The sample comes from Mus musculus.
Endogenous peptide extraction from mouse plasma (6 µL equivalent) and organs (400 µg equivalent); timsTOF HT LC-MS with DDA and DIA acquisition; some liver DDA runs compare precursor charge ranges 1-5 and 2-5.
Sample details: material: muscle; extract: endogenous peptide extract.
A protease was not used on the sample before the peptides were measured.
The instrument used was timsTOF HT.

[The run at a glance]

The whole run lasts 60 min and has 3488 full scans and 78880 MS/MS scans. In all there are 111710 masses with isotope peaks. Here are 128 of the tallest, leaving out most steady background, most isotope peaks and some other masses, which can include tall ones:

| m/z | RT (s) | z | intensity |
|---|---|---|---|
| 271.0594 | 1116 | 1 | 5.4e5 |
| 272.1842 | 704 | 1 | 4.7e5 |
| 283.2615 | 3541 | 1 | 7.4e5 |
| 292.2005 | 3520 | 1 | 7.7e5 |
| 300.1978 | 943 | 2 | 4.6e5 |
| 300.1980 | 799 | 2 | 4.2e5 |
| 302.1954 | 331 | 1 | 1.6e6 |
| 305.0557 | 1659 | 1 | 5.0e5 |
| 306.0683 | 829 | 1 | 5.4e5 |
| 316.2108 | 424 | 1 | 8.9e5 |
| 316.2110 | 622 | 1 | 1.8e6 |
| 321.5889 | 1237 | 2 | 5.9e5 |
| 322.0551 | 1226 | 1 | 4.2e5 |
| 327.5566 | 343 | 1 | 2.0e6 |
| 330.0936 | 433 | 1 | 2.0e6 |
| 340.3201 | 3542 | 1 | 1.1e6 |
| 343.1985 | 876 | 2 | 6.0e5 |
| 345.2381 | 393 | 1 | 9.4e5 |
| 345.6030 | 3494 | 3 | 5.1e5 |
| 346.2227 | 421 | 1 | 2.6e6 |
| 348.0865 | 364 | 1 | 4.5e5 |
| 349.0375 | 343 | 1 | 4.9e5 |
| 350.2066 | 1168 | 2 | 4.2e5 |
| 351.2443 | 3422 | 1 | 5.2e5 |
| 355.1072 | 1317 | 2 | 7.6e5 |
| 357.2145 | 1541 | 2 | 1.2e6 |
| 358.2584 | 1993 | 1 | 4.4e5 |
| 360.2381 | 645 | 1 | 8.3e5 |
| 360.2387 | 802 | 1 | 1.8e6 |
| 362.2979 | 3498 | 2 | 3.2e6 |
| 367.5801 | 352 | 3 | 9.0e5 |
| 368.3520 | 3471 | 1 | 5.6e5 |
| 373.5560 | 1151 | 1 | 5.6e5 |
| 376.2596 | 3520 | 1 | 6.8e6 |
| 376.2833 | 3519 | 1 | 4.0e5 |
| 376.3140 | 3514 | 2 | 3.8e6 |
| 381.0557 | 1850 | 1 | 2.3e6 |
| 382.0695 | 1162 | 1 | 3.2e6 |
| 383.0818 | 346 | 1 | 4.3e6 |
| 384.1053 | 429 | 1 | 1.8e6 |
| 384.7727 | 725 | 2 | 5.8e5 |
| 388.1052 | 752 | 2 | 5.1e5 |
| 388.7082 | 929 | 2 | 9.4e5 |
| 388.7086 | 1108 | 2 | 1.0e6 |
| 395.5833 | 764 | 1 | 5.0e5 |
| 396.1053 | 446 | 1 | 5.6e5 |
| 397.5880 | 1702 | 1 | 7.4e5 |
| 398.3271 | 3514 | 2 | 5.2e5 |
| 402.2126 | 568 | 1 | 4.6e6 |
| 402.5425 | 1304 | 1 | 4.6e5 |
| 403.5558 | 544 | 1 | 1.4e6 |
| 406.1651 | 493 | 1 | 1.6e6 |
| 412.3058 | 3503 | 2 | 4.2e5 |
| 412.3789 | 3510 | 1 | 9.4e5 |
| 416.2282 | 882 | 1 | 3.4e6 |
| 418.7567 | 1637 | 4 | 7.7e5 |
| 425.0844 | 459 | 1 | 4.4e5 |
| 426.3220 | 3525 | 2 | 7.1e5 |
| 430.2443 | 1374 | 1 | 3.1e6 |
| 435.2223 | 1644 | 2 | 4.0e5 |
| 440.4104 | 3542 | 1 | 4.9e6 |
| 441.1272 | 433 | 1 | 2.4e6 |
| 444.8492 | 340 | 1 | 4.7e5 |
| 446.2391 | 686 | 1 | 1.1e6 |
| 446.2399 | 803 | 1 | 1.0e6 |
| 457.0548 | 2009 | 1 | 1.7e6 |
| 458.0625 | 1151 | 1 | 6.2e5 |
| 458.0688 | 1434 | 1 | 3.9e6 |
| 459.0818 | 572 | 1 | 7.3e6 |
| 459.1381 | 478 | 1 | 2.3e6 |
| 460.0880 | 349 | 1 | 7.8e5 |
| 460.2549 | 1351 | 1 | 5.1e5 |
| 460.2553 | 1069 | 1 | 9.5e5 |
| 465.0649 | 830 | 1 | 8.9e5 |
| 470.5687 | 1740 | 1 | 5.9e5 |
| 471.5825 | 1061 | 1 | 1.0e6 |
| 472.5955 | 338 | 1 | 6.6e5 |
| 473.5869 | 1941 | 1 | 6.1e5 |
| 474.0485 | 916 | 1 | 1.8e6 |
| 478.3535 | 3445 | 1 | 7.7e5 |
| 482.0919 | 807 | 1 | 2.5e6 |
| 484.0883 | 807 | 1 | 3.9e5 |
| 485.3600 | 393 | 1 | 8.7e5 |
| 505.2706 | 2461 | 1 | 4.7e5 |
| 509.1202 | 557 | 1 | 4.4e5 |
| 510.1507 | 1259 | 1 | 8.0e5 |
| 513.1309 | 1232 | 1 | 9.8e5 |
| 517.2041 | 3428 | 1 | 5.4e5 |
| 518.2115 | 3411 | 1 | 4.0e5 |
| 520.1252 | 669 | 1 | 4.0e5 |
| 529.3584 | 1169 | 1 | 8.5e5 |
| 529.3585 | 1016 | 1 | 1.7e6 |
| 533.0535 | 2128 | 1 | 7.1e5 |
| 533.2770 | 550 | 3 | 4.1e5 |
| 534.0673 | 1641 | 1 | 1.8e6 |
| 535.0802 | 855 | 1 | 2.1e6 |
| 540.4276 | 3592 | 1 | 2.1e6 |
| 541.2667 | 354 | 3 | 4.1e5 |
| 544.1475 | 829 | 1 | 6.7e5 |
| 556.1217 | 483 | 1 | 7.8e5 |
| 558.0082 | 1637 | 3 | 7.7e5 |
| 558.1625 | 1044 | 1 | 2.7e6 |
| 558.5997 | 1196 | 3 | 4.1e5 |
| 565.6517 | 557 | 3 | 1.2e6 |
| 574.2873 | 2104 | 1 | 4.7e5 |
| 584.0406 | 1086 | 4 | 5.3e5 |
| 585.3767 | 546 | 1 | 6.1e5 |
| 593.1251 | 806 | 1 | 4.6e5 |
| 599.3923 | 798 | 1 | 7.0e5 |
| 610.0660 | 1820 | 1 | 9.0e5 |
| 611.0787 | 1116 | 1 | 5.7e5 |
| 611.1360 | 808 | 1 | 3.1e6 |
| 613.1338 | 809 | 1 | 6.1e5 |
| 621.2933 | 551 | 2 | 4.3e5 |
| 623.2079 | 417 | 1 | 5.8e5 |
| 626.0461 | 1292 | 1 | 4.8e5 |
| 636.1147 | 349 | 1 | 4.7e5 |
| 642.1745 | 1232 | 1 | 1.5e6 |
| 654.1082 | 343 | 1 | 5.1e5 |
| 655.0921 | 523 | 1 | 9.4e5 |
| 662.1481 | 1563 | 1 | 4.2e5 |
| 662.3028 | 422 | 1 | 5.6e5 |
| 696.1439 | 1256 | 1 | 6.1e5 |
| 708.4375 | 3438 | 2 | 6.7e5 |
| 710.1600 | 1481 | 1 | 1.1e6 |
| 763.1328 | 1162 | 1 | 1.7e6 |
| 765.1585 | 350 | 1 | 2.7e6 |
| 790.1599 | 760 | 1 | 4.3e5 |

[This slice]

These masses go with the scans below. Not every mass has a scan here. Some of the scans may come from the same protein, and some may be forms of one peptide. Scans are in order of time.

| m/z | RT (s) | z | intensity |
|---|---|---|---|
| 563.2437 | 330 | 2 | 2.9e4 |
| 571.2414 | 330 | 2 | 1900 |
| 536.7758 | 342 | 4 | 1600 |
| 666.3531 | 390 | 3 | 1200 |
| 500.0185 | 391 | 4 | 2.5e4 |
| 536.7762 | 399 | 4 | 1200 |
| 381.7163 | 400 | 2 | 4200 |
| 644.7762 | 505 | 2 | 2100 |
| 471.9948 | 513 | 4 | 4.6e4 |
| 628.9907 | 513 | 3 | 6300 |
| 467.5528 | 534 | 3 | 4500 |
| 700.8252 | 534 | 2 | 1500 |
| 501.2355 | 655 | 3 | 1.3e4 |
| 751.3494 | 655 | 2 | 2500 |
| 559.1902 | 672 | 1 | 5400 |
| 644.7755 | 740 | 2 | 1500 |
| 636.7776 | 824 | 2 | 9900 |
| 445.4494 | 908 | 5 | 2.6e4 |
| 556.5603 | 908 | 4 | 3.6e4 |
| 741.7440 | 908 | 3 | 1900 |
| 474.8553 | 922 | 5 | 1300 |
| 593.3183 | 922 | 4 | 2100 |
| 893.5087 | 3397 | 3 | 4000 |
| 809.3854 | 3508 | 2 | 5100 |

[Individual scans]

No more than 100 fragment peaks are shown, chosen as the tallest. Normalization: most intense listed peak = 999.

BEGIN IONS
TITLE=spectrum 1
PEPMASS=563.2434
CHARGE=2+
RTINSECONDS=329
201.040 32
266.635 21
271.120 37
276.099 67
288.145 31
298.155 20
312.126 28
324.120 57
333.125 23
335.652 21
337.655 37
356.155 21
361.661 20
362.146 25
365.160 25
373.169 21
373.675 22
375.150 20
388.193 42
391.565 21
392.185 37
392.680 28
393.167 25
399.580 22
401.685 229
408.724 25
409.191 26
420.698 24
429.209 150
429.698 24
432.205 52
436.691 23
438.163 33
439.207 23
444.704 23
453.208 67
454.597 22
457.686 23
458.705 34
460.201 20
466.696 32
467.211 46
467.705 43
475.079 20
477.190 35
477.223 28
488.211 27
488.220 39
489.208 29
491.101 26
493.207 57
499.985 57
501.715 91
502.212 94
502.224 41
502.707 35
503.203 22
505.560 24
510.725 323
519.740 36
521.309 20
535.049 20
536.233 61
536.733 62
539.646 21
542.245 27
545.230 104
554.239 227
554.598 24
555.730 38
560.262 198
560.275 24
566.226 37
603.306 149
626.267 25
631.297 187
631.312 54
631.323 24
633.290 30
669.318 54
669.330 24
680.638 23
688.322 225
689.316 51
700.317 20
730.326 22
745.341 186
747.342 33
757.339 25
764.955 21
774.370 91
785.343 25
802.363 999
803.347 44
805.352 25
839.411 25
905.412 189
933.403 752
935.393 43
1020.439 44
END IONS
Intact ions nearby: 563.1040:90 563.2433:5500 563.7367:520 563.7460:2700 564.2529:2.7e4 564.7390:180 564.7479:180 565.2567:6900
Fragment annotation:
324.120	y(3) +MSS
438.163	y(5) +GG
566.226	y(7) +AG
288.145	b(2) +MR
432.205	b(4) +GS
560.262	b(5) +Q
631.297	b(6) +A
688.322	b(7) +G
745.341	b(8) +G
373.169	b(8)++
802.363	b(9) +G
401.685	b(9)++
933.403	b(10) +M
467.211	b(10)++
1020.439	b(11) +S
510.725	b(11)++
489.208	y(11)-NH3++
271.120	b(2)-NH3
542.245	b(5)-H2O
785.343	b(9)-NH3
392.680	b(9)-H2O++
393.167	b(9)-NH3++
501.715	b(11)-H2O++
502.212	b(11)-NH3++
603.306	a(6)
774.370	a(9)
905.412	a(10)
554.239	precursor-H2O++
333.125	GGMS internal
Best hit: MRGSQAGGGMSS
Reliability: very strong, 99%
Source protein: Seminal vesicle secretory protein 5 (Svs5, P30933)

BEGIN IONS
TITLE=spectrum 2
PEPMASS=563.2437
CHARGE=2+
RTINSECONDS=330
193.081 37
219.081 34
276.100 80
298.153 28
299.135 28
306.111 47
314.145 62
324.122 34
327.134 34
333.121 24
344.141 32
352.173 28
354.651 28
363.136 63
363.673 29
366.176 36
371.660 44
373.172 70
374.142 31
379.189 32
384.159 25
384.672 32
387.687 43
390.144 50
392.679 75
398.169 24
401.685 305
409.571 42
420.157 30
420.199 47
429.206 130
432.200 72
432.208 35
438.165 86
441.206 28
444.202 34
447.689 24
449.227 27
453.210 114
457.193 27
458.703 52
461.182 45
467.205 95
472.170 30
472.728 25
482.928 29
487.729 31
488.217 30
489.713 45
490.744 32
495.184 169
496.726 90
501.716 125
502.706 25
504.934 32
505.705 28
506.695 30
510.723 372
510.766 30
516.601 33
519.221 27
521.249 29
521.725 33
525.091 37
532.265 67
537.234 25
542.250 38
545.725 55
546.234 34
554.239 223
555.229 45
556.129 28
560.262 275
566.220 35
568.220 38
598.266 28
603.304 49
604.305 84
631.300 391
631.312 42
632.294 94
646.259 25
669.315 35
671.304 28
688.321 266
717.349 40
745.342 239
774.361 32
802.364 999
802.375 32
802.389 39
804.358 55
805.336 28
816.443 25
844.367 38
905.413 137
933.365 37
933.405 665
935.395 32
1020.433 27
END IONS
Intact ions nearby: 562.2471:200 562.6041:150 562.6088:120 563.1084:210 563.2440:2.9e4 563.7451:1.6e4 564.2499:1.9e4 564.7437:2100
Same precursor as scan 1 and at about the same time. Shared peaks include that scan's b(9)++, b(10), b(10)++, b(11), b(11)++, y(3), y(5) and y(7).
Fragment annotation:
193.081	y(2) +SS
324.122	y(3) +M
438.165	y(5) +GG
495.184	y(6) +G
566.220	y(7) +A
432.200	b(4)
560.262	b(5) +Q
631.300	b(6) +A
688.321	b(7) +G
745.342	b(8) +G
373.172	b(8)++
802.364	b(9) +G
401.685	b(9)++
933.405	b(10) +M
467.205	b(10)++
1020.433	b(11) +S
510.723	b(11)++
306.111	y(3)-H2O
363.136	y(4)-H2O
420.157	y(5)-H2O
542.250	b(5)-H2O
671.304	b(7)-NH3
392.679	b(9)-H2O++
501.716	b(11)-H2O++
532.265	a(5)
603.304	a(6)
717.349	a(8)
905.413	a(10)
554.239	precursor-H2O++
219.081	MS internal
276.100	GMS internal
314.145	QAGG internal
333.121	GGMS internal
Best hit: MRGSQAGGGMSS
Reliability: very strong, 99%
Source protein: Seminal vesicle secretory protein 5 (Svs5, P30933)

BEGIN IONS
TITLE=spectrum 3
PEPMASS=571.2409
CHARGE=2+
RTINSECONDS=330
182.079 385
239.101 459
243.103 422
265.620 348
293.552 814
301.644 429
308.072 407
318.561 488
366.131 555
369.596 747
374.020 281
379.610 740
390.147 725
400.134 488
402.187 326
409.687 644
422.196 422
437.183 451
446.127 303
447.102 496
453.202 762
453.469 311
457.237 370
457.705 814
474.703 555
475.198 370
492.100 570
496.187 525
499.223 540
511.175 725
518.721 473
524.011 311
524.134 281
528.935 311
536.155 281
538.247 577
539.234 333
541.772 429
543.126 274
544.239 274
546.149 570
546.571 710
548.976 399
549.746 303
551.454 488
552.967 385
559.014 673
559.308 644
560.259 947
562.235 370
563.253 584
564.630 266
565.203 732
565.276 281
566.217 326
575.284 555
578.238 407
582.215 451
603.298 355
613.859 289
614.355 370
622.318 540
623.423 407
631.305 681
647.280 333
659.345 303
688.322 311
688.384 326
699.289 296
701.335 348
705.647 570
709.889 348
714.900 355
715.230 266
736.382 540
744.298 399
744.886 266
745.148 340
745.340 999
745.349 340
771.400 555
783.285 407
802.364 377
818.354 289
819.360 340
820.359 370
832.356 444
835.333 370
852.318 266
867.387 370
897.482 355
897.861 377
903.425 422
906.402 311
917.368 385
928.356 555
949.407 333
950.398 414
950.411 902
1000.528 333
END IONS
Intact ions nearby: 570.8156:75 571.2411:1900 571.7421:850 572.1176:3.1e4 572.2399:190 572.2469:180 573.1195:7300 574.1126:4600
Against scan 2, this peptide measures about 15.99 Da heavier. The peaks in common include that scan's b(5), b(6), b(7), b(8) and b(9). Shifted by that mass, divided by the ion's charge: scan 2's b(10) to 949.407, b(10)++ to 475.198, b(11)++ to 518.721, y(6) to 511.175, y(7) to 582.215.
Fragment annotation:
511.175	y(6)
582.215	y(7) +A
560.259	b(5)
631.305	b(6) +A
688.322	b(7) +G
745.340	b(8) +G
802.364	b(9) +G
949.407	b(10) +M(+15.99)
475.198	b(10)++
518.721	b(11)++ +S
562.235	precursor-H2O++
Best hit: MRGSQAGGGM(+15.99)SS
Reliability: strong, 90%
Source protein: Seminal vesicle secretory protein 5 (Svs5, P30933)

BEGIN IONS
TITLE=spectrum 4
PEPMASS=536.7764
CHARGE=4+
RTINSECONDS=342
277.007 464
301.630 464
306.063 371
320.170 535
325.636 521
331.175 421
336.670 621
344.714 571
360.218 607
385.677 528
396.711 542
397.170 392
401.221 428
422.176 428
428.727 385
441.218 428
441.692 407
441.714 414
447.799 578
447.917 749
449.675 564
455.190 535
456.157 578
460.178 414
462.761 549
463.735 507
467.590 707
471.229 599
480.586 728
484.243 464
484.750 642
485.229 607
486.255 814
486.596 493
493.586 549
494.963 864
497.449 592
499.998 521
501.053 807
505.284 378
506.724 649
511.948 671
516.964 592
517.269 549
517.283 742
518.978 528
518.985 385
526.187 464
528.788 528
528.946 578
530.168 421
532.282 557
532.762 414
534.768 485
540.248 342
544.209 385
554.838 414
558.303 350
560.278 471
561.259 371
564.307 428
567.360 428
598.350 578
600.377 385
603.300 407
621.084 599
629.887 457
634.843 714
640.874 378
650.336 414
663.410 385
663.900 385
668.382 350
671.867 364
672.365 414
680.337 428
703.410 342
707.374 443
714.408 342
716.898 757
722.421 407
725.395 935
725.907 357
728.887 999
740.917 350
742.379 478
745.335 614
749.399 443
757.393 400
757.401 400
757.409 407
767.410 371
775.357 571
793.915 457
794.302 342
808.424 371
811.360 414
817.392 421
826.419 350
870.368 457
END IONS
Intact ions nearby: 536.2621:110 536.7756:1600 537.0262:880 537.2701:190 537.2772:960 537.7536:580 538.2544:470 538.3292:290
Fragment annotation:
554.838	y(9)++
598.350	y(10)++ +S
671.867	y(11)++ +M(+15.99)
728.887	y(13)++ +GG
486.255	y(13)+++
757.401	y(14)++ +G
528.946	y(15)+++ +A
745.335	b(8)
725.395	y(14)-CH4SO++
532.282	precursor-H2O++++
672.365	y(11)++ isotope
Best hit: MRGSQAGGGM(+15.99)SSFKTRVKSR
Reliability: moderate, 70%
Alternative assignments: M(+15.99)RGSQAGGGMSSFKTRVKSR (very weak, 20%)
Source protein: Seminal vesicle secretory protein 5 (Svs5, P30933)

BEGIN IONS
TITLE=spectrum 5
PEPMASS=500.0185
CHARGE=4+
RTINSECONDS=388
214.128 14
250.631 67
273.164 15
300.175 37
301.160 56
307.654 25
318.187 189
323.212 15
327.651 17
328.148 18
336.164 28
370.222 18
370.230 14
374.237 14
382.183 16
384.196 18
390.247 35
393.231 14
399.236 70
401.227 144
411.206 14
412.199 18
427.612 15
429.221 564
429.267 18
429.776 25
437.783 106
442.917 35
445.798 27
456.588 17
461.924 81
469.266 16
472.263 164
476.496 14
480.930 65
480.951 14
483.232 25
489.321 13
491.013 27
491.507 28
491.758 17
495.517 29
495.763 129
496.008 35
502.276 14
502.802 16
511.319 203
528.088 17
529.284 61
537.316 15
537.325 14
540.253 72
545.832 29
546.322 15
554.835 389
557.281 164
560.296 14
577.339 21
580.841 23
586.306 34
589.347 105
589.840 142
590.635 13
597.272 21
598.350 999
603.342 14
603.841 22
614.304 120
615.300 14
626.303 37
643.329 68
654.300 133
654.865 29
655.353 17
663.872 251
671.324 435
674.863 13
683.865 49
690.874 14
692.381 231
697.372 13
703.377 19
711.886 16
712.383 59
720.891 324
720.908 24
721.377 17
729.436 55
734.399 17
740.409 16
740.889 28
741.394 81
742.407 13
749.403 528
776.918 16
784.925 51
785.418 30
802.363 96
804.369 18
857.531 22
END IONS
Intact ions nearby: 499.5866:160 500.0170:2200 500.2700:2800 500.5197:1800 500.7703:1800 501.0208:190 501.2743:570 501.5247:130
Fragment annotation:
390.247	y(3) +KSR
489.321	y(4) +V
323.212	y(5)++ +R
437.783	y(7)++ +KT
511.319	y(8)++ +F
554.835	y(9)++ +S
370.222	y(9)+++
598.350	y(10)++ +S
399.236	y(10)+++
663.872	y(11)++ +M
442.917	y(11)+++
692.381	y(12)++ +G
461.924	y(12)+++
720.891	y(13)++ +G
480.930	y(13)+++
749.403	y(14)++ +G
784.925	y(15)++ +A
214.128	b(2) +RG
301.160	b(3) +S
429.221	b(4) +Q
250.631	b(5)++ +A
557.281	b(6) +G
614.304	b(7) +G
307.654	b(7)++
671.324	b(8) +G
336.164	b(8)++
802.363	b(9) +M
626.303	b(13)++
729.436	y(6)-NH3
857.531	y(7)-NH3
429.267	y(7)-NH3++
502.802	y(8)-NH3++
545.832	y(9)-H2O++
546.322	y(9)-NH3++
589.347	y(10)-H2O++
589.840	y(10)-NH3++
654.865	y(11)-H2O++
655.353	y(11)-NH3++
683.865	y(12)-NH3++
711.886	y(13)-H2O++
712.383	y(13)-NH3++
740.889	y(14)-NH3++
411.206	b(4)-H2O
412.199	b(4)-NH3
483.232	b(5)-NH3
540.253	b(6)-NH3
597.272	b(7)-NH3
654.300	b(8)-NH3
327.651	b(8)-NH3++
273.164	a(3)
401.227	a(4)
529.284	a(6)
586.306	a(7)
643.329	a(8)
495.517	precursor-H2O++++
495.763	precursor-NH3++++
Best hit: RGSQAGGGMSSFKTRVKSR
Reliability: very strong, 99%
Source protein: Seminal vesicle secretory protein 5 (Svs5, P30933)

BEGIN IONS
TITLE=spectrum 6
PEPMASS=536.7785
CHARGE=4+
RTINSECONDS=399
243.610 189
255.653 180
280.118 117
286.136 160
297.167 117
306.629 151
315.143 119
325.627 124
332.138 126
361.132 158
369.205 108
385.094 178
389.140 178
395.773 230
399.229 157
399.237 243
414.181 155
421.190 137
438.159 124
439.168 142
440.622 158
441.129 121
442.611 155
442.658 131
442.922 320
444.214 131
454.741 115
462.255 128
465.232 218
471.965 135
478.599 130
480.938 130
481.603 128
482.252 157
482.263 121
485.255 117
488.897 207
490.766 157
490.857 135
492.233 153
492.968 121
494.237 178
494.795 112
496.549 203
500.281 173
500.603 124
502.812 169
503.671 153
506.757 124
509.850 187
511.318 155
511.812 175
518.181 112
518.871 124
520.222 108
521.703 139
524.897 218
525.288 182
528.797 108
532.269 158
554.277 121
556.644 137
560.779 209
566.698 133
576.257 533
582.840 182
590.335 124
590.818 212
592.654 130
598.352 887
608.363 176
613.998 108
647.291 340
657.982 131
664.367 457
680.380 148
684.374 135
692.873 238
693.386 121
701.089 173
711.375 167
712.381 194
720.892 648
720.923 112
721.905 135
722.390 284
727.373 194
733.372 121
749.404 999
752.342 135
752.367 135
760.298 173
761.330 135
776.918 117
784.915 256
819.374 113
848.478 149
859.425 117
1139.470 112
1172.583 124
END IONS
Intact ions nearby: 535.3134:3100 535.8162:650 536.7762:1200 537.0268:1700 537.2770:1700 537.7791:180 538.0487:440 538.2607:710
Against scan 5, the neutral mass is about 147.04 Da heavier. The peaks in common include scan 5's y(8)++, y(10)++, y(10)+++, y(11)+++, y(13)++, y(13)+++, y(14)++ and y(15)++. Moved by the same mass: that scan's b(4) to 576.257 (b(5) here), b(7) to 761.330 (b(8) here).
Fragment annotation:
511.318	y(8)++
598.352	y(10)++ +SS
399.237	y(10)+++
442.922	y(11)+++ +M
720.892	y(13)++ +GG
480.938	y(13)+++
749.404	y(14)++ +G
784.915	y(15)++ +A
576.257	b(5)
647.291	b(6) +A
761.330	b(8) +GG
502.812	y(8)-NH3++
712.381	y(13)-NH3++
286.136	b(2)-H2O
297.167	b(3)-CH4SO
280.118	b(5)-NH3++
315.143	b(6)-H2O++
532.269	precursor-H2O++++
Best hit: M(+15.99)RGSQAGGGMSSFKTRVKSR
Reliability: strong, 90%
Source protein: Seminal vesicle secretory protein 5 (Svs5, P30933)

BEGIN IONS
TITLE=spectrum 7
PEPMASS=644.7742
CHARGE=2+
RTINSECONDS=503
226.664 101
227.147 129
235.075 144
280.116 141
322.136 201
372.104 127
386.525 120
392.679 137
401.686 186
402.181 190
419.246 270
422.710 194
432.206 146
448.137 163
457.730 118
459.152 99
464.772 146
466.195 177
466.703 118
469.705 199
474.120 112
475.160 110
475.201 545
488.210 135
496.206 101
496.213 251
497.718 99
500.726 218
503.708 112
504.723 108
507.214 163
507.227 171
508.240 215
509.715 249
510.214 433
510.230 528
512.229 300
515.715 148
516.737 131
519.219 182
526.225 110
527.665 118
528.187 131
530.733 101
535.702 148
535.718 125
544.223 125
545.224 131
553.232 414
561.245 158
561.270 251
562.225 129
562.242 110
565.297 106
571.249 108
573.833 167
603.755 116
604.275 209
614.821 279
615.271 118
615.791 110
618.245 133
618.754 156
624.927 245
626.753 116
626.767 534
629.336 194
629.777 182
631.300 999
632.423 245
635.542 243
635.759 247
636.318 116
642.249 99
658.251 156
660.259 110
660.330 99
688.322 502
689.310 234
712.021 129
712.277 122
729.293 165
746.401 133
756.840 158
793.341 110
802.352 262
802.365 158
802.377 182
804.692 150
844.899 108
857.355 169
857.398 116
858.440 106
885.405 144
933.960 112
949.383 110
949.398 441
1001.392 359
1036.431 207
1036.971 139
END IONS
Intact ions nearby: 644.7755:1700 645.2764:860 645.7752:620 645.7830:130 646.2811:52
Against scan 3, this peptide measures about 147.07 Da heavier. The peaks in common include that scan's b(6), b(7), b(9), b(10) and b(10)++. Moved by the same mass: scan 3's y(6) to 658.251 (y(7) here), y(7) to 729.293 (y(8) here).
Fragment annotation:
658.251	y(7)
729.293	y(8) +A
857.355	y(9) +Q
1001.392	y(11) +GS
432.206	b(4)
631.300	b(6) +QA
688.322	b(7) +G
802.365	b(9) +GG
401.686	b(9)++
949.398	b(10) +M(+15.99)
475.201	b(10)++
1036.431	b(11) +S
562.242	b(12)++ +S
322.136	y(3)-H2O
392.679	b(9)-H2O++
885.405	b(10)-CH4SO
466.195	b(10)-H2O++
509.715	b(11)-H2O++
510.214	b(11)-NH3++
553.232	b(12)-H2O++
660.330	a(7)
635.759	precursor-H2O++
Best hit: MRGSQAGGGM(+15.99)SSF
Reliability: very strong, 99%
Source protein: Seminal vesicle secretory protein 5 (Svs5, P30933)

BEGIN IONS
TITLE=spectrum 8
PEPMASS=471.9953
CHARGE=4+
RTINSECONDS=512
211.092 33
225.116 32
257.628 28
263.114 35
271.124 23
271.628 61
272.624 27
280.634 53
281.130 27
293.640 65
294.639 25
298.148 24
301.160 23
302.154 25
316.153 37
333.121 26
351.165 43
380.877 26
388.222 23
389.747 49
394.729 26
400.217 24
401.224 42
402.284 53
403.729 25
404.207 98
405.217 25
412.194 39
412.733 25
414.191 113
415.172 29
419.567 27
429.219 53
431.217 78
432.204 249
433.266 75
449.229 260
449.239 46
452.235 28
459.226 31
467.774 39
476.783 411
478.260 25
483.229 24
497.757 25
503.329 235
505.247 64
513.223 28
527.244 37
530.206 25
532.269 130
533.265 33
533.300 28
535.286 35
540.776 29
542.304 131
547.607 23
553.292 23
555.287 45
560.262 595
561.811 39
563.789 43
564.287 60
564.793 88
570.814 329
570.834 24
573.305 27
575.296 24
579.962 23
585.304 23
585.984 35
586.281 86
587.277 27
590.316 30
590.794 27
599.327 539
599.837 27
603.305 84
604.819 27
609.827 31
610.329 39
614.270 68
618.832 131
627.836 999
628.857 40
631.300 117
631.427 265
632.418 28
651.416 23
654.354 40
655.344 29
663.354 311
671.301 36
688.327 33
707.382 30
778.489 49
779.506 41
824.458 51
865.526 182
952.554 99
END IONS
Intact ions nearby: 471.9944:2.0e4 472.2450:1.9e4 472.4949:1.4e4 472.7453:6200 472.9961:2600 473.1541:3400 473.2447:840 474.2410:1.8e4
Compared with scan 2, the neutral mass is about 759.48 Da heavier. Recurring here: scan 2's b(4), b(5), b(6) and b(7). Shifted by that mass: scan 2's y(2) to 952.554 (y(8) here).
Fragment annotation:
402.284	y(3) +RVK
503.329	y(4) +T
631.427	y(5) +K
778.489	y(6) +F
389.747	y(6)++
865.526	y(7) +S
433.266	y(7)++
952.554	y(8) +S
476.783	y(8)++
542.304	y(9)++ +M
570.814	y(10)++ +G
380.877	y(10)+++
599.327	y(11)++ +G
627.836	y(12)++ +G
663.354	y(13)++ +A
585.304	y(17)+++
432.204	b(4)
560.262	b(5) +Q
280.634	b(5)++
631.300	b(6) +A
316.153	b(6)++
688.327	b(7) +G
467.774	y(8)-H2O++
533.300	y(9)-H2O++
561.811	y(10)-H2O++
590.316	y(11)-H2O++
618.832	y(12)-H2O++
654.354	y(13)-H2O++
271.124	b(2)-NH3
414.191	b(4)-H2O
415.172	b(4)-NH3
271.628	b(5)-H2O++
614.270	b(6)-NH3
671.301	b(7)-NH3
404.207	a(4)
532.269	a(5)
603.305	a(6)
301.160	RGS internal
333.121	GGMS internal
429.219	RGSQ internal
Best hit: MRGSQAGGGMSSFKTRVK
Reliability: very strong, 99%
Source protein: Seminal vesicle secretory protein 5 (Svs5, P30933)

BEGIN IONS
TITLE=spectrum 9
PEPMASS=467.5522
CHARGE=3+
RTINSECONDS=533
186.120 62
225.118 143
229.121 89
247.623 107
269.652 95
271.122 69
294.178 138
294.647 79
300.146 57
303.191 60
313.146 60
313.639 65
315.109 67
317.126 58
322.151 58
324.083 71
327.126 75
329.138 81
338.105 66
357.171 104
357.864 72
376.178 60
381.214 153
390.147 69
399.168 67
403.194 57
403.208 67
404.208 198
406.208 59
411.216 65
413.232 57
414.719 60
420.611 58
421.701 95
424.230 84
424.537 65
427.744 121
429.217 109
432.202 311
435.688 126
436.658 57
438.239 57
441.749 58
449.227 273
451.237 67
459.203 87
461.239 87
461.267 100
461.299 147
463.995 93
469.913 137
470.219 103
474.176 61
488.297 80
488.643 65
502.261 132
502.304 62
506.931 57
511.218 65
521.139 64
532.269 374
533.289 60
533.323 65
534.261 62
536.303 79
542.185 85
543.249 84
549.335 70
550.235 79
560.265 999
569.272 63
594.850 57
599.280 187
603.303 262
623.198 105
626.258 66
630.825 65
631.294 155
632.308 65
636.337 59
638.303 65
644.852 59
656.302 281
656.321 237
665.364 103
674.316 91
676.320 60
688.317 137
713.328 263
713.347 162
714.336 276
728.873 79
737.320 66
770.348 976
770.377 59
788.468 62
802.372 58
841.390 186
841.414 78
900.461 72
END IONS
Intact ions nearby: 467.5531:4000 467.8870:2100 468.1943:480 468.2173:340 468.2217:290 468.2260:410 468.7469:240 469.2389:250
Compared with scan 2, this peptide measures about 275.16 Da heavier. The peaks in common include that scan's b(4), b(5), b(6), b(7) and b(9). Shifted by that mass: that scan's y(3) to 599.280 (y(5) here), y(5) to 713.328 (y(7) here), y(6) to 770.348 (y(8) here), y(7) to 841.390 (y(9) here).
Fragment annotation:
294.178	y(2) +FK
381.214	y(3) +S
599.280	y(5) +MS
300.146	y(5)++
656.302	y(6) +G
713.328	y(7) +G
357.171	y(7)++
770.348	y(8) +G
841.390	y(9) +A
432.202	b(4)
560.265	b(5) +Q
631.294	b(6) +A
688.317	b(7) +G
802.372	b(9) +GG
638.303	y(6)-H2O
271.122	b(2)-NH3
404.208	a(4)
532.269	a(5)
603.303	a(6)
429.217	RGSQ internal
Best hit: MRGSQAGGGMSSFK
Reliability: very strong, 99%
Source protein: Seminal vesicle secretory protein 5 (Svs5, P30933)

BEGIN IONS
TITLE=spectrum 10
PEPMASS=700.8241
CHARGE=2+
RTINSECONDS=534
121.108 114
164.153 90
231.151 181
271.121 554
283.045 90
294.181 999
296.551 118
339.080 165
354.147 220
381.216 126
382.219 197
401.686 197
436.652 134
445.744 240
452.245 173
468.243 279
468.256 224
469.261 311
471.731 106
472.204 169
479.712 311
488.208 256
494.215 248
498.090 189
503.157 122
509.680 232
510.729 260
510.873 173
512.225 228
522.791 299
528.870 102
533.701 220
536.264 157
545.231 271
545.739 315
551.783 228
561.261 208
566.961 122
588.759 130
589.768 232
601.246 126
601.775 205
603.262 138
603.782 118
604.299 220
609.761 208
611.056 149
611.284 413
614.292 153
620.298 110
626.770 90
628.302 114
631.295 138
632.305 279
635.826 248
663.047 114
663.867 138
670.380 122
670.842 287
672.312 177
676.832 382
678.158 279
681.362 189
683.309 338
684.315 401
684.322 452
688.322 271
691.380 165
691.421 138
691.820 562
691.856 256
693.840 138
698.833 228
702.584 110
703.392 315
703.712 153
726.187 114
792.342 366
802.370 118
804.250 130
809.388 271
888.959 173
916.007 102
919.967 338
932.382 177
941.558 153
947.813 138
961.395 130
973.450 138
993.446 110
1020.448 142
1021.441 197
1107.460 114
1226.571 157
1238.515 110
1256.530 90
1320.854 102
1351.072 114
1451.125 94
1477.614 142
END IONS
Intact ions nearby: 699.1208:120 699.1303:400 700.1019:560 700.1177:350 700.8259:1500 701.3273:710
The same neutral mass as scan 9, in a different charge state and at about the same time. Shared peaks include that scan's b(6), b(7), b(9), y(2) and y(3).
Fragment annotation:
294.181	y(2) +FK
381.216	y(3) +S
468.243	y(4) +S
631.295	b(6)
688.322	b(7) +G
802.370	b(9) +GG
401.686	b(9)++
1020.448	b(11) +MS
510.729	b(11)++
1107.460	b(12) +S
271.121	b(2)-NH3
545.231	b(12)-H2O++
691.820	precursor-H2O++
Best hit: MRGSQAGGGMSSFK
Reliability: strong, 90%
Source protein: Seminal vesicle secretory protein 5 (Svs5, P30933)

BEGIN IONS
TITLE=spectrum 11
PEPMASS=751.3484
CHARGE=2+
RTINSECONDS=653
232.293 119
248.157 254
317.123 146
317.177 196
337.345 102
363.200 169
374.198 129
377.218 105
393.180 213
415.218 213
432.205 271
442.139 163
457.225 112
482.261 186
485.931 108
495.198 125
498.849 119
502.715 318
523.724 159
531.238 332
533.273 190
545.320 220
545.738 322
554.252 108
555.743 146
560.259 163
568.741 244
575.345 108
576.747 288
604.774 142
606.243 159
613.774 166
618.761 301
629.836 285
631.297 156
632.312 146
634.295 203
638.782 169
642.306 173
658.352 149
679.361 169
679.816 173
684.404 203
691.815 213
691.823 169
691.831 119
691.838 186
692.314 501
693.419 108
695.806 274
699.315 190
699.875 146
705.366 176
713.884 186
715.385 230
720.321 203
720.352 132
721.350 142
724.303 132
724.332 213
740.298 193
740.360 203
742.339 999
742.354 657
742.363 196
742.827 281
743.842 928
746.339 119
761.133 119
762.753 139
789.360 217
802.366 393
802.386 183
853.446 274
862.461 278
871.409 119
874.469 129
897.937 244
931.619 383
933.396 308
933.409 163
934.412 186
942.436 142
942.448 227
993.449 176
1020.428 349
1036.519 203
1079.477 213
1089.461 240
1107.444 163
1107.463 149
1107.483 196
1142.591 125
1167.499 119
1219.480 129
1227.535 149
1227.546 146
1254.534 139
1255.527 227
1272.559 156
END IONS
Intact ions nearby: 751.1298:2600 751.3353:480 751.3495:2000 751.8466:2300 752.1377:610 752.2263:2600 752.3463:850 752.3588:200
Against scan 9, the neutral mass is about 101.05 Da heavier. The peaks in common include scan 9's b(4), b(5), b(6) and b(9). Shifted by that mass: scan 9's y(3) to 482.261 (y(4) here), y(8) to 871.409 (y(9) here), y(9) to 942.436 (y(10) here).
Fragment annotation:
248.157	y(2) +KT
482.261	y(4) +SF
871.409	y(9)
942.436	y(10) +A
432.205	b(4)
560.259	b(5) +Q
631.297	b(6) +A
802.366	b(9) +GGG
933.409	b(10) +M
1020.428	b(11) +S
1107.463	b(12) +S
1254.534	b(13) +F
691.815	b(14)++ +K
377.218	y(3)-H2O
1089.461	b(12)-H2O
618.761	b(13)-H2O++
317.177	a(3)
1079.477	a(12)
742.339	precursor-H2O++
742.827	precursor-NH3++
363.200	SFK internal
934.412	b(10) isotope
Best hit: MRGSQAGGGMSSFKT
Reliability: very strong, 99%
Source protein: Seminal vesicle secretory protein 5 (Svs5, P30933)

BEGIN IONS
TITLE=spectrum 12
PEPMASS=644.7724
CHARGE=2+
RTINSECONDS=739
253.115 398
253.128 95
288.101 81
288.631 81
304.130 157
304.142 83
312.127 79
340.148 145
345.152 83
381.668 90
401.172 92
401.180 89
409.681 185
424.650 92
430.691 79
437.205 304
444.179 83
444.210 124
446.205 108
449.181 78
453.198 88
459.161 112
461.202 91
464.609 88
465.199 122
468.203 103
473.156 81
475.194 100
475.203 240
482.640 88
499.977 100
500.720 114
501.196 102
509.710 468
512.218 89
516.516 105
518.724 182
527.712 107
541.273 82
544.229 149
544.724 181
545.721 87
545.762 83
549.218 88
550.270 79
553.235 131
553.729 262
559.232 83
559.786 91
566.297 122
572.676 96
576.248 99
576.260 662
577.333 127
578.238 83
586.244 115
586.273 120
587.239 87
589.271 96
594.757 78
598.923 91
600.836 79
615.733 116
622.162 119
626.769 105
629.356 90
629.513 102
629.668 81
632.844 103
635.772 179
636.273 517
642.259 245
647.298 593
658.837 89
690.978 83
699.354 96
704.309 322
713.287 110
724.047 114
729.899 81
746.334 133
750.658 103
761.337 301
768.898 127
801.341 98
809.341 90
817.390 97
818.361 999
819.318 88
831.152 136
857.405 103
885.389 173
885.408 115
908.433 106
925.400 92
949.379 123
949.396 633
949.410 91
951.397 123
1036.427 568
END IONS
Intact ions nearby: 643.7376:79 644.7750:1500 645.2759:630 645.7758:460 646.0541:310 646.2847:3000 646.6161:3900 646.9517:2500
The same precursor as scan 7, but 4 min later. A modification may sit on another residue here, which would move the fragments between the two sites. Shared peaks include that scan's b(10), b(10)++ and b(11).
Fragment annotation:
253.115	y(2) +SF
340.148	y(3) +S
642.259	y(7)
713.287	y(8) +A
304.142	b(2) +M(+15.99)R
576.260	b(5) +GSQ
647.298	b(6) +A
704.309	b(7) +G
761.337	b(8) +G
818.361	b(9) +G
409.681	b(9)++
949.396	b(10) +M
475.203	b(10)++
1036.427	b(11) +S
518.724	b(11)++
559.232	b(5)-NH3
801.341	b(9)-NH3
401.172	b(9)-NH3++
509.710	b(11)-H2O++
553.235	b(12)-H2O++
553.729	b(12)-NH3++
635.772	precursor-H2O++
636.273	precursor-NH3++
Best hit: M(+15.99)RGSQAGGGMSSF
Reliability: very strong, 99%
Source protein: Seminal vesicle secretory protein 5 (Svs5, P30933)

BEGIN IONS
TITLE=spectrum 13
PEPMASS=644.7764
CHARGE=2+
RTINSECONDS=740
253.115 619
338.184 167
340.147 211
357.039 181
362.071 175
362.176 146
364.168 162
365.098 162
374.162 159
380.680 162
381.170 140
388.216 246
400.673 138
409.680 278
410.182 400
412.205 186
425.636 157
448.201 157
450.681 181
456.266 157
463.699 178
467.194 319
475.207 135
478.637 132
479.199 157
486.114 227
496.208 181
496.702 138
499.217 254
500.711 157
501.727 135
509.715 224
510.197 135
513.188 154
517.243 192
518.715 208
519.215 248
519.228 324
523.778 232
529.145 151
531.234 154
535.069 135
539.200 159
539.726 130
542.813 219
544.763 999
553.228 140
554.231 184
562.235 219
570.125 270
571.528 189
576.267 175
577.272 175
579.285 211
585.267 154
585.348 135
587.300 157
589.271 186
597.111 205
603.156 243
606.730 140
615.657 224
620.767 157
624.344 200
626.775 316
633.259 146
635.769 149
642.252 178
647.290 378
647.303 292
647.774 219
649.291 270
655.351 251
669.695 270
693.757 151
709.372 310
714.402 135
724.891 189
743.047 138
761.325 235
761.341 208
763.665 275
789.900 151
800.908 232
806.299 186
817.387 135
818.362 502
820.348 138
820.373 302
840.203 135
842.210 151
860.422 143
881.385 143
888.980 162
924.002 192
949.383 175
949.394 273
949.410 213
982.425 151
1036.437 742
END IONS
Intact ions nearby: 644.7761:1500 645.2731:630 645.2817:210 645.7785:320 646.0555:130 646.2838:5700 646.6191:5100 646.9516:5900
Same precursor as scan 7, but 4 min later. A modification may sit on another residue here, which would move the fragments between the two sites. Shared peaks include scan 7's b(10), b(10)++, b(11) and b(12)++.
Fragment annotation:
253.115	y(2) +SF
340.147	y(3) +S
642.252	y(7)
448.201	b(4)
576.267	b(5) +Q
647.290	b(6) +A
761.341	b(8) +GG
381.170	b(8)++
818.362	b(9) +G
409.680	b(9)++
949.394	b(10) +M
475.207	b(10)++
1036.437	b(11) +S
518.715	b(11)++
562.235	b(12)++ +S
510.197	y(5)-H2O
400.673	b(9)-H2O++
509.715	b(11)-H2O++
553.228	b(12)-H2O++
635.769	precursor-H2O++
519.215	b(11)++ isotope
Best hit: M(+15.99)RGSQAGGGMSSF
Reliability: very strong, 99%
Source protein: Seminal vesicle secretory protein 5 (Svs5, P30933)

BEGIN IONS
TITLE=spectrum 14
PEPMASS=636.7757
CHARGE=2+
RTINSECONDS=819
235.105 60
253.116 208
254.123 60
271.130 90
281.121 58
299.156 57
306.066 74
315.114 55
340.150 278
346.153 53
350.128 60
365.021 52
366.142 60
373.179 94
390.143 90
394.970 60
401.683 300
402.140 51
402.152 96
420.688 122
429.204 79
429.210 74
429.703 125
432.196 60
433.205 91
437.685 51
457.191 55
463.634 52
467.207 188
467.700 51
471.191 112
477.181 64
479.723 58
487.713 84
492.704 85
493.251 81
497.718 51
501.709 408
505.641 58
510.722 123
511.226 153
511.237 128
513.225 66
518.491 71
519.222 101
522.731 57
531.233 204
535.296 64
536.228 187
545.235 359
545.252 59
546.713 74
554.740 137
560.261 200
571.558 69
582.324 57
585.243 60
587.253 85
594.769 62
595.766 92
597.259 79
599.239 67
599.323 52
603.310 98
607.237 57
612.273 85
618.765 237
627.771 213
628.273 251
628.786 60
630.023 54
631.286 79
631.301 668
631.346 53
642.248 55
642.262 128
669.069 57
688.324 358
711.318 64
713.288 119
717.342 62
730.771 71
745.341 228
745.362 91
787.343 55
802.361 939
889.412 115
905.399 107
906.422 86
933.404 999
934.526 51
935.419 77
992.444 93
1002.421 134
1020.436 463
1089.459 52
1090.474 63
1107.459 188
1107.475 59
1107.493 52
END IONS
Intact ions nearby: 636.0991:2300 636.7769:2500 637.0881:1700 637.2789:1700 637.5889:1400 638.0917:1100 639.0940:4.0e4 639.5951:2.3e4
Compared with scan 12, the neutral mass is about 15.99 Da lighter. The peaks in common include that scan's y(2), y(3), y(7) and y(8). Moved by the same mass: scan 12's b(5) to 560.261, b(6) to 631.301, b(7) to 688.324, b(8) to 745.341, b(9) to 802.361.
Fragment annotation:
253.116	y(2) +SF
340.150	y(3) +S
471.191	y(4) +M
585.243	y(6) +GG
642.248	y(7) +G
713.288	y(8) +A
432.196	b(4)
560.261	b(5) +Q
631.301	b(6) +A
688.324	b(7) +G
745.341	b(8) +G
373.179	b(8)++
802.361	b(9) +G
401.683	b(9)++
933.404	b(10) +M
467.207	b(10)++
1020.436	b(11) +S
510.722	b(11)++
1107.459	b(12) +S
235.105	y(2)-H2O
1002.421	b(11)-H2O
501.709	b(11)-H2O++
1089.459	b(12)-H2O
545.235	b(12)-H2O++
717.342	a(8)
992.444	a(11)
627.771	precursor-H2O++
628.273	precursor-NH3++
511.226	b(11)++ isotope
Best hit: MRGSQAGGGMSSF
Reliability: very strong, 99%
Source protein: Seminal vesicle secretory protein 5 (Svs5, P30933)

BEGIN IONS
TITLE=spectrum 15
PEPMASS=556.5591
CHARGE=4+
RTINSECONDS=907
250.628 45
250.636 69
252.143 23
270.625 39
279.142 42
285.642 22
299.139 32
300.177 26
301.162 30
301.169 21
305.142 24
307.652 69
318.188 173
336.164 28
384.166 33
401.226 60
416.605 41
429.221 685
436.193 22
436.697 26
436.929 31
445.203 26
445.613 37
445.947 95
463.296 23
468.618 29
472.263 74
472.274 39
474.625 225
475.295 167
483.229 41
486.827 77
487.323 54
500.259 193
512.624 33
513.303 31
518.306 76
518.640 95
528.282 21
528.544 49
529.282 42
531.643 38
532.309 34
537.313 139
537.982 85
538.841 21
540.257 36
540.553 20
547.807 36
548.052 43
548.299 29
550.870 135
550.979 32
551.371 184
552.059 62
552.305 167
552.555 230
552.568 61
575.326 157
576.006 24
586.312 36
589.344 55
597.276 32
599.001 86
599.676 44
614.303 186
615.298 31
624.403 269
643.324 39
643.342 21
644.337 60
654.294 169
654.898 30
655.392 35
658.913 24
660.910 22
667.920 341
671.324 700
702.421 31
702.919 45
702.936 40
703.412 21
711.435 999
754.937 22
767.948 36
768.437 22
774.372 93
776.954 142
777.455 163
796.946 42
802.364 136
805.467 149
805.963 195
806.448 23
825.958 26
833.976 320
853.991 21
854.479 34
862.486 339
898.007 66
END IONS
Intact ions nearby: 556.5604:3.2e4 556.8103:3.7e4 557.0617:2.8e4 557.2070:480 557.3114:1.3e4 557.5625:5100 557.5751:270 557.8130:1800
Relative to scan 5, the neutral mass is about 226.16 Da heavier. Shared peaks include that scan's b(3), b(4), b(5)++, b(7), b(7)++, b(8), b(8)++ and b(9). Moved by the same mass, divided by the ion's charge: scan 5's y(7)++ to 550.870 (y(9)++ here), y(8)++ to 624.403 (y(10)++ here), y(9)++ to 667.920 (y(11)++ here), y(9)+++ to 445.613 (y(11)+++ here), y(10)++ to 711.435 (y(12)++ here).
Fragment annotation:
550.870	y(9)++
624.403	y(10)++ +F
416.605	y(10)+++
667.920	y(11)++ +S
445.613	y(11)+++
711.435	y(12)++ +S
474.625	y(12)+++
776.954	y(13)++ +M
518.306	y(13)+++
805.467	y(14)++ +G
537.313	y(14)+++
833.976	y(15)++ +G
862.486	y(16)++ +G
575.326	y(16)+++
898.007	y(17)++ +A
599.001	y(17)+++
301.162	b(3) +RGS
429.221	b(4) +Q
500.259	b(5) +A
250.636	b(5)++
279.142	b(6)++ +G
614.303	b(7) +G
307.652	b(7)++
671.324	b(8) +G
336.164	b(8)++
802.364	b(9) +M
445.203	b(10)++ +S
658.913	y(11)-H2O++
702.919	y(12)-NH3++
767.948	y(13)-H2O++
768.437	y(13)-NH3++
796.946	y(14)-NH3++
483.229	b(5)-NH3
540.257	b(6)-NH3
597.276	b(7)-NH3
299.139	b(7)-NH3++
654.294	b(8)-NH3
436.193	b(10)-H2O++
401.226	a(4)
472.263	a(5)
643.324	a(8)
774.372	a(9)
552.059	precursor-H2O++++
552.305	precursor-NH3++++
518.640	y(13)+++ isotope
551.371	y(9)++ isotope
552.555	precursor-NH3++++ isotope
777.455	y(13)++ isotope
805.963	y(14)++ isotope
Best hit: RGSQAGGGMSSFKTRVKSRIL
Reliability: very strong, 99%
Source protein: Seminal vesicle secretory protein 5 (Svs5, P30933)

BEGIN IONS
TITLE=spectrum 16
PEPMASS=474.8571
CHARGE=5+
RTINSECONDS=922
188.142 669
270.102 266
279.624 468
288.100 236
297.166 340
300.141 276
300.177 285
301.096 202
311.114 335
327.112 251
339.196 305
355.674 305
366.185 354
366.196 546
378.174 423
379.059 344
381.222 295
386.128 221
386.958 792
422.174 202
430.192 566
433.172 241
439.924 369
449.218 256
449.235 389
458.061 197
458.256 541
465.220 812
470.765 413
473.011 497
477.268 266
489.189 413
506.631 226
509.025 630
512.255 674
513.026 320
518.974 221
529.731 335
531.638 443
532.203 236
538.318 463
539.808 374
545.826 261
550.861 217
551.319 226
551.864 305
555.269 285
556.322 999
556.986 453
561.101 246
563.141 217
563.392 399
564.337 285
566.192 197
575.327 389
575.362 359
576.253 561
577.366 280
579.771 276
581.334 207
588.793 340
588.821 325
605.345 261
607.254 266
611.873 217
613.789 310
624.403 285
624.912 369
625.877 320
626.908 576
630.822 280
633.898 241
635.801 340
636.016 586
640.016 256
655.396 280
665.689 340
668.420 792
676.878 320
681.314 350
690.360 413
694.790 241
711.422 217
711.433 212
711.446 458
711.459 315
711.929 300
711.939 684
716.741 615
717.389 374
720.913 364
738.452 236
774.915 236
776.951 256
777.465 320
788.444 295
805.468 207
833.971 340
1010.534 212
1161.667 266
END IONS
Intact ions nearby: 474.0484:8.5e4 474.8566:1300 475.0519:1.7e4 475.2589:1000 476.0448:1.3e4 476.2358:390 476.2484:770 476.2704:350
Relative to scan 6, the neutral mass is about 226.16 Da heavier. Recurring here: that scan's b(5). Moved by the same mass, divided by the ion's charge: scan 6's y(8)++ to 624.403 (y(10)++ here), y(10)++ to 711.433 (y(12)++ here), y(13)++ to 833.971 (y(15)++ here), y(13)+++ to 556.322 (y(15)+++ here).
Fragment annotation:
550.861	y(9)++
624.403	y(10)++ +F
711.433	y(12)++ +SS
776.951	y(13)++ +M
805.468	y(14)++ +G
833.971	y(15)++ +G
556.322	y(15)+++
575.327	y(16)+++ +G
576.253	b(5)
297.166	b(3)-CH4SO
430.192	b(4)-H2O
512.255	b(5)-CH4SO
279.624	b(5)-H2O++
711.929	y(12)++ isotope
Best hit: M(+15.99)RGSQAGGGMSSFKTRVKSRIL
Reliability: strong, 90%
Source protein: Seminal vesicle secretory protein 5 (Svs5, P30933)

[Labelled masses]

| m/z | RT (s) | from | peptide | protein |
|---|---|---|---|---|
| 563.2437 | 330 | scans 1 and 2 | MRGSQAGGGMSS | Svs5 |
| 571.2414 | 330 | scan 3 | MRGSQAGGGM(+15.99)SS | Svs5 |
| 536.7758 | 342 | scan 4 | MRGSQAGGGM(+15.99)SSFKTRVKSR (site uncertain) | Svs5 |
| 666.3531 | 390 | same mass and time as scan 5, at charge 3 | RGSQAGGGMSSFKTRVKSR | Svs5 |
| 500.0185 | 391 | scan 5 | RGSQAGGGMSSFKTRVKSR | Svs5 |
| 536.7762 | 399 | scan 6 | M(+15.99)RGSQAGGGMSSFKTRVKSR | Svs5 |
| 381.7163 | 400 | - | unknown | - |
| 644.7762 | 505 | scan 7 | MRGSQAGGGM(+15.99)SSF | Svs5 |
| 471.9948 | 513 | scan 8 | MRGSQAGGGMSSFKTRVK | Svs5 |
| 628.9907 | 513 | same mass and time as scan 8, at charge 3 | MRGSQAGGGMSSFKTRVK | Svs5 |
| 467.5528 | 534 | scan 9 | MRGSQAGGGMSSFK | Svs5 |
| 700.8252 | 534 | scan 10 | MRGSQAGGGMSSFK | Svs5 |
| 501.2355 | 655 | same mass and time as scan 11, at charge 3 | MRGSQAGGGMSSFKT | Svs5 |
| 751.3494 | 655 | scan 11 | MRGSQAGGGMSSFKT | Svs5 |
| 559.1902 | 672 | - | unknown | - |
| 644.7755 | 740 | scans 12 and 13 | M(+15.99)RGSQAGGGMSSF | Svs5 |
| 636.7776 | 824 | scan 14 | MRGSQAGGGMSSF | Svs5 |
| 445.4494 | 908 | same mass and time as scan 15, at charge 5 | RGSQAGGGMSSFKTRVKSRIL | Svs5 |
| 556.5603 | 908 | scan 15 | RGSQAGGGMSSFKTRVKSRIL | Svs5 |
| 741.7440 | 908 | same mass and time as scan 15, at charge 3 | RGSQAGGGMSSFKTRVKSRIL | Svs5 |
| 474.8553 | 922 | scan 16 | M(+15.99)RGSQAGGGMSSFKTRVKSRIL | Svs5 |
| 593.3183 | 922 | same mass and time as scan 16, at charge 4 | M(+15.99)RGSQAGGGMSSFKTRVKSRIL | Svs5 |
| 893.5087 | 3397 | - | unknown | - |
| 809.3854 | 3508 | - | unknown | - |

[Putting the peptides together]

- Scans 1, 2, 3, 4, 5, 6, 7, 8, 9, 10, 11, 12, 13, 14, 15 and 16: 9 peptides of Seminal vesicle secretory protein 5 (Svs5, P30933). These scans cover residues 100-121 of its 122 residues.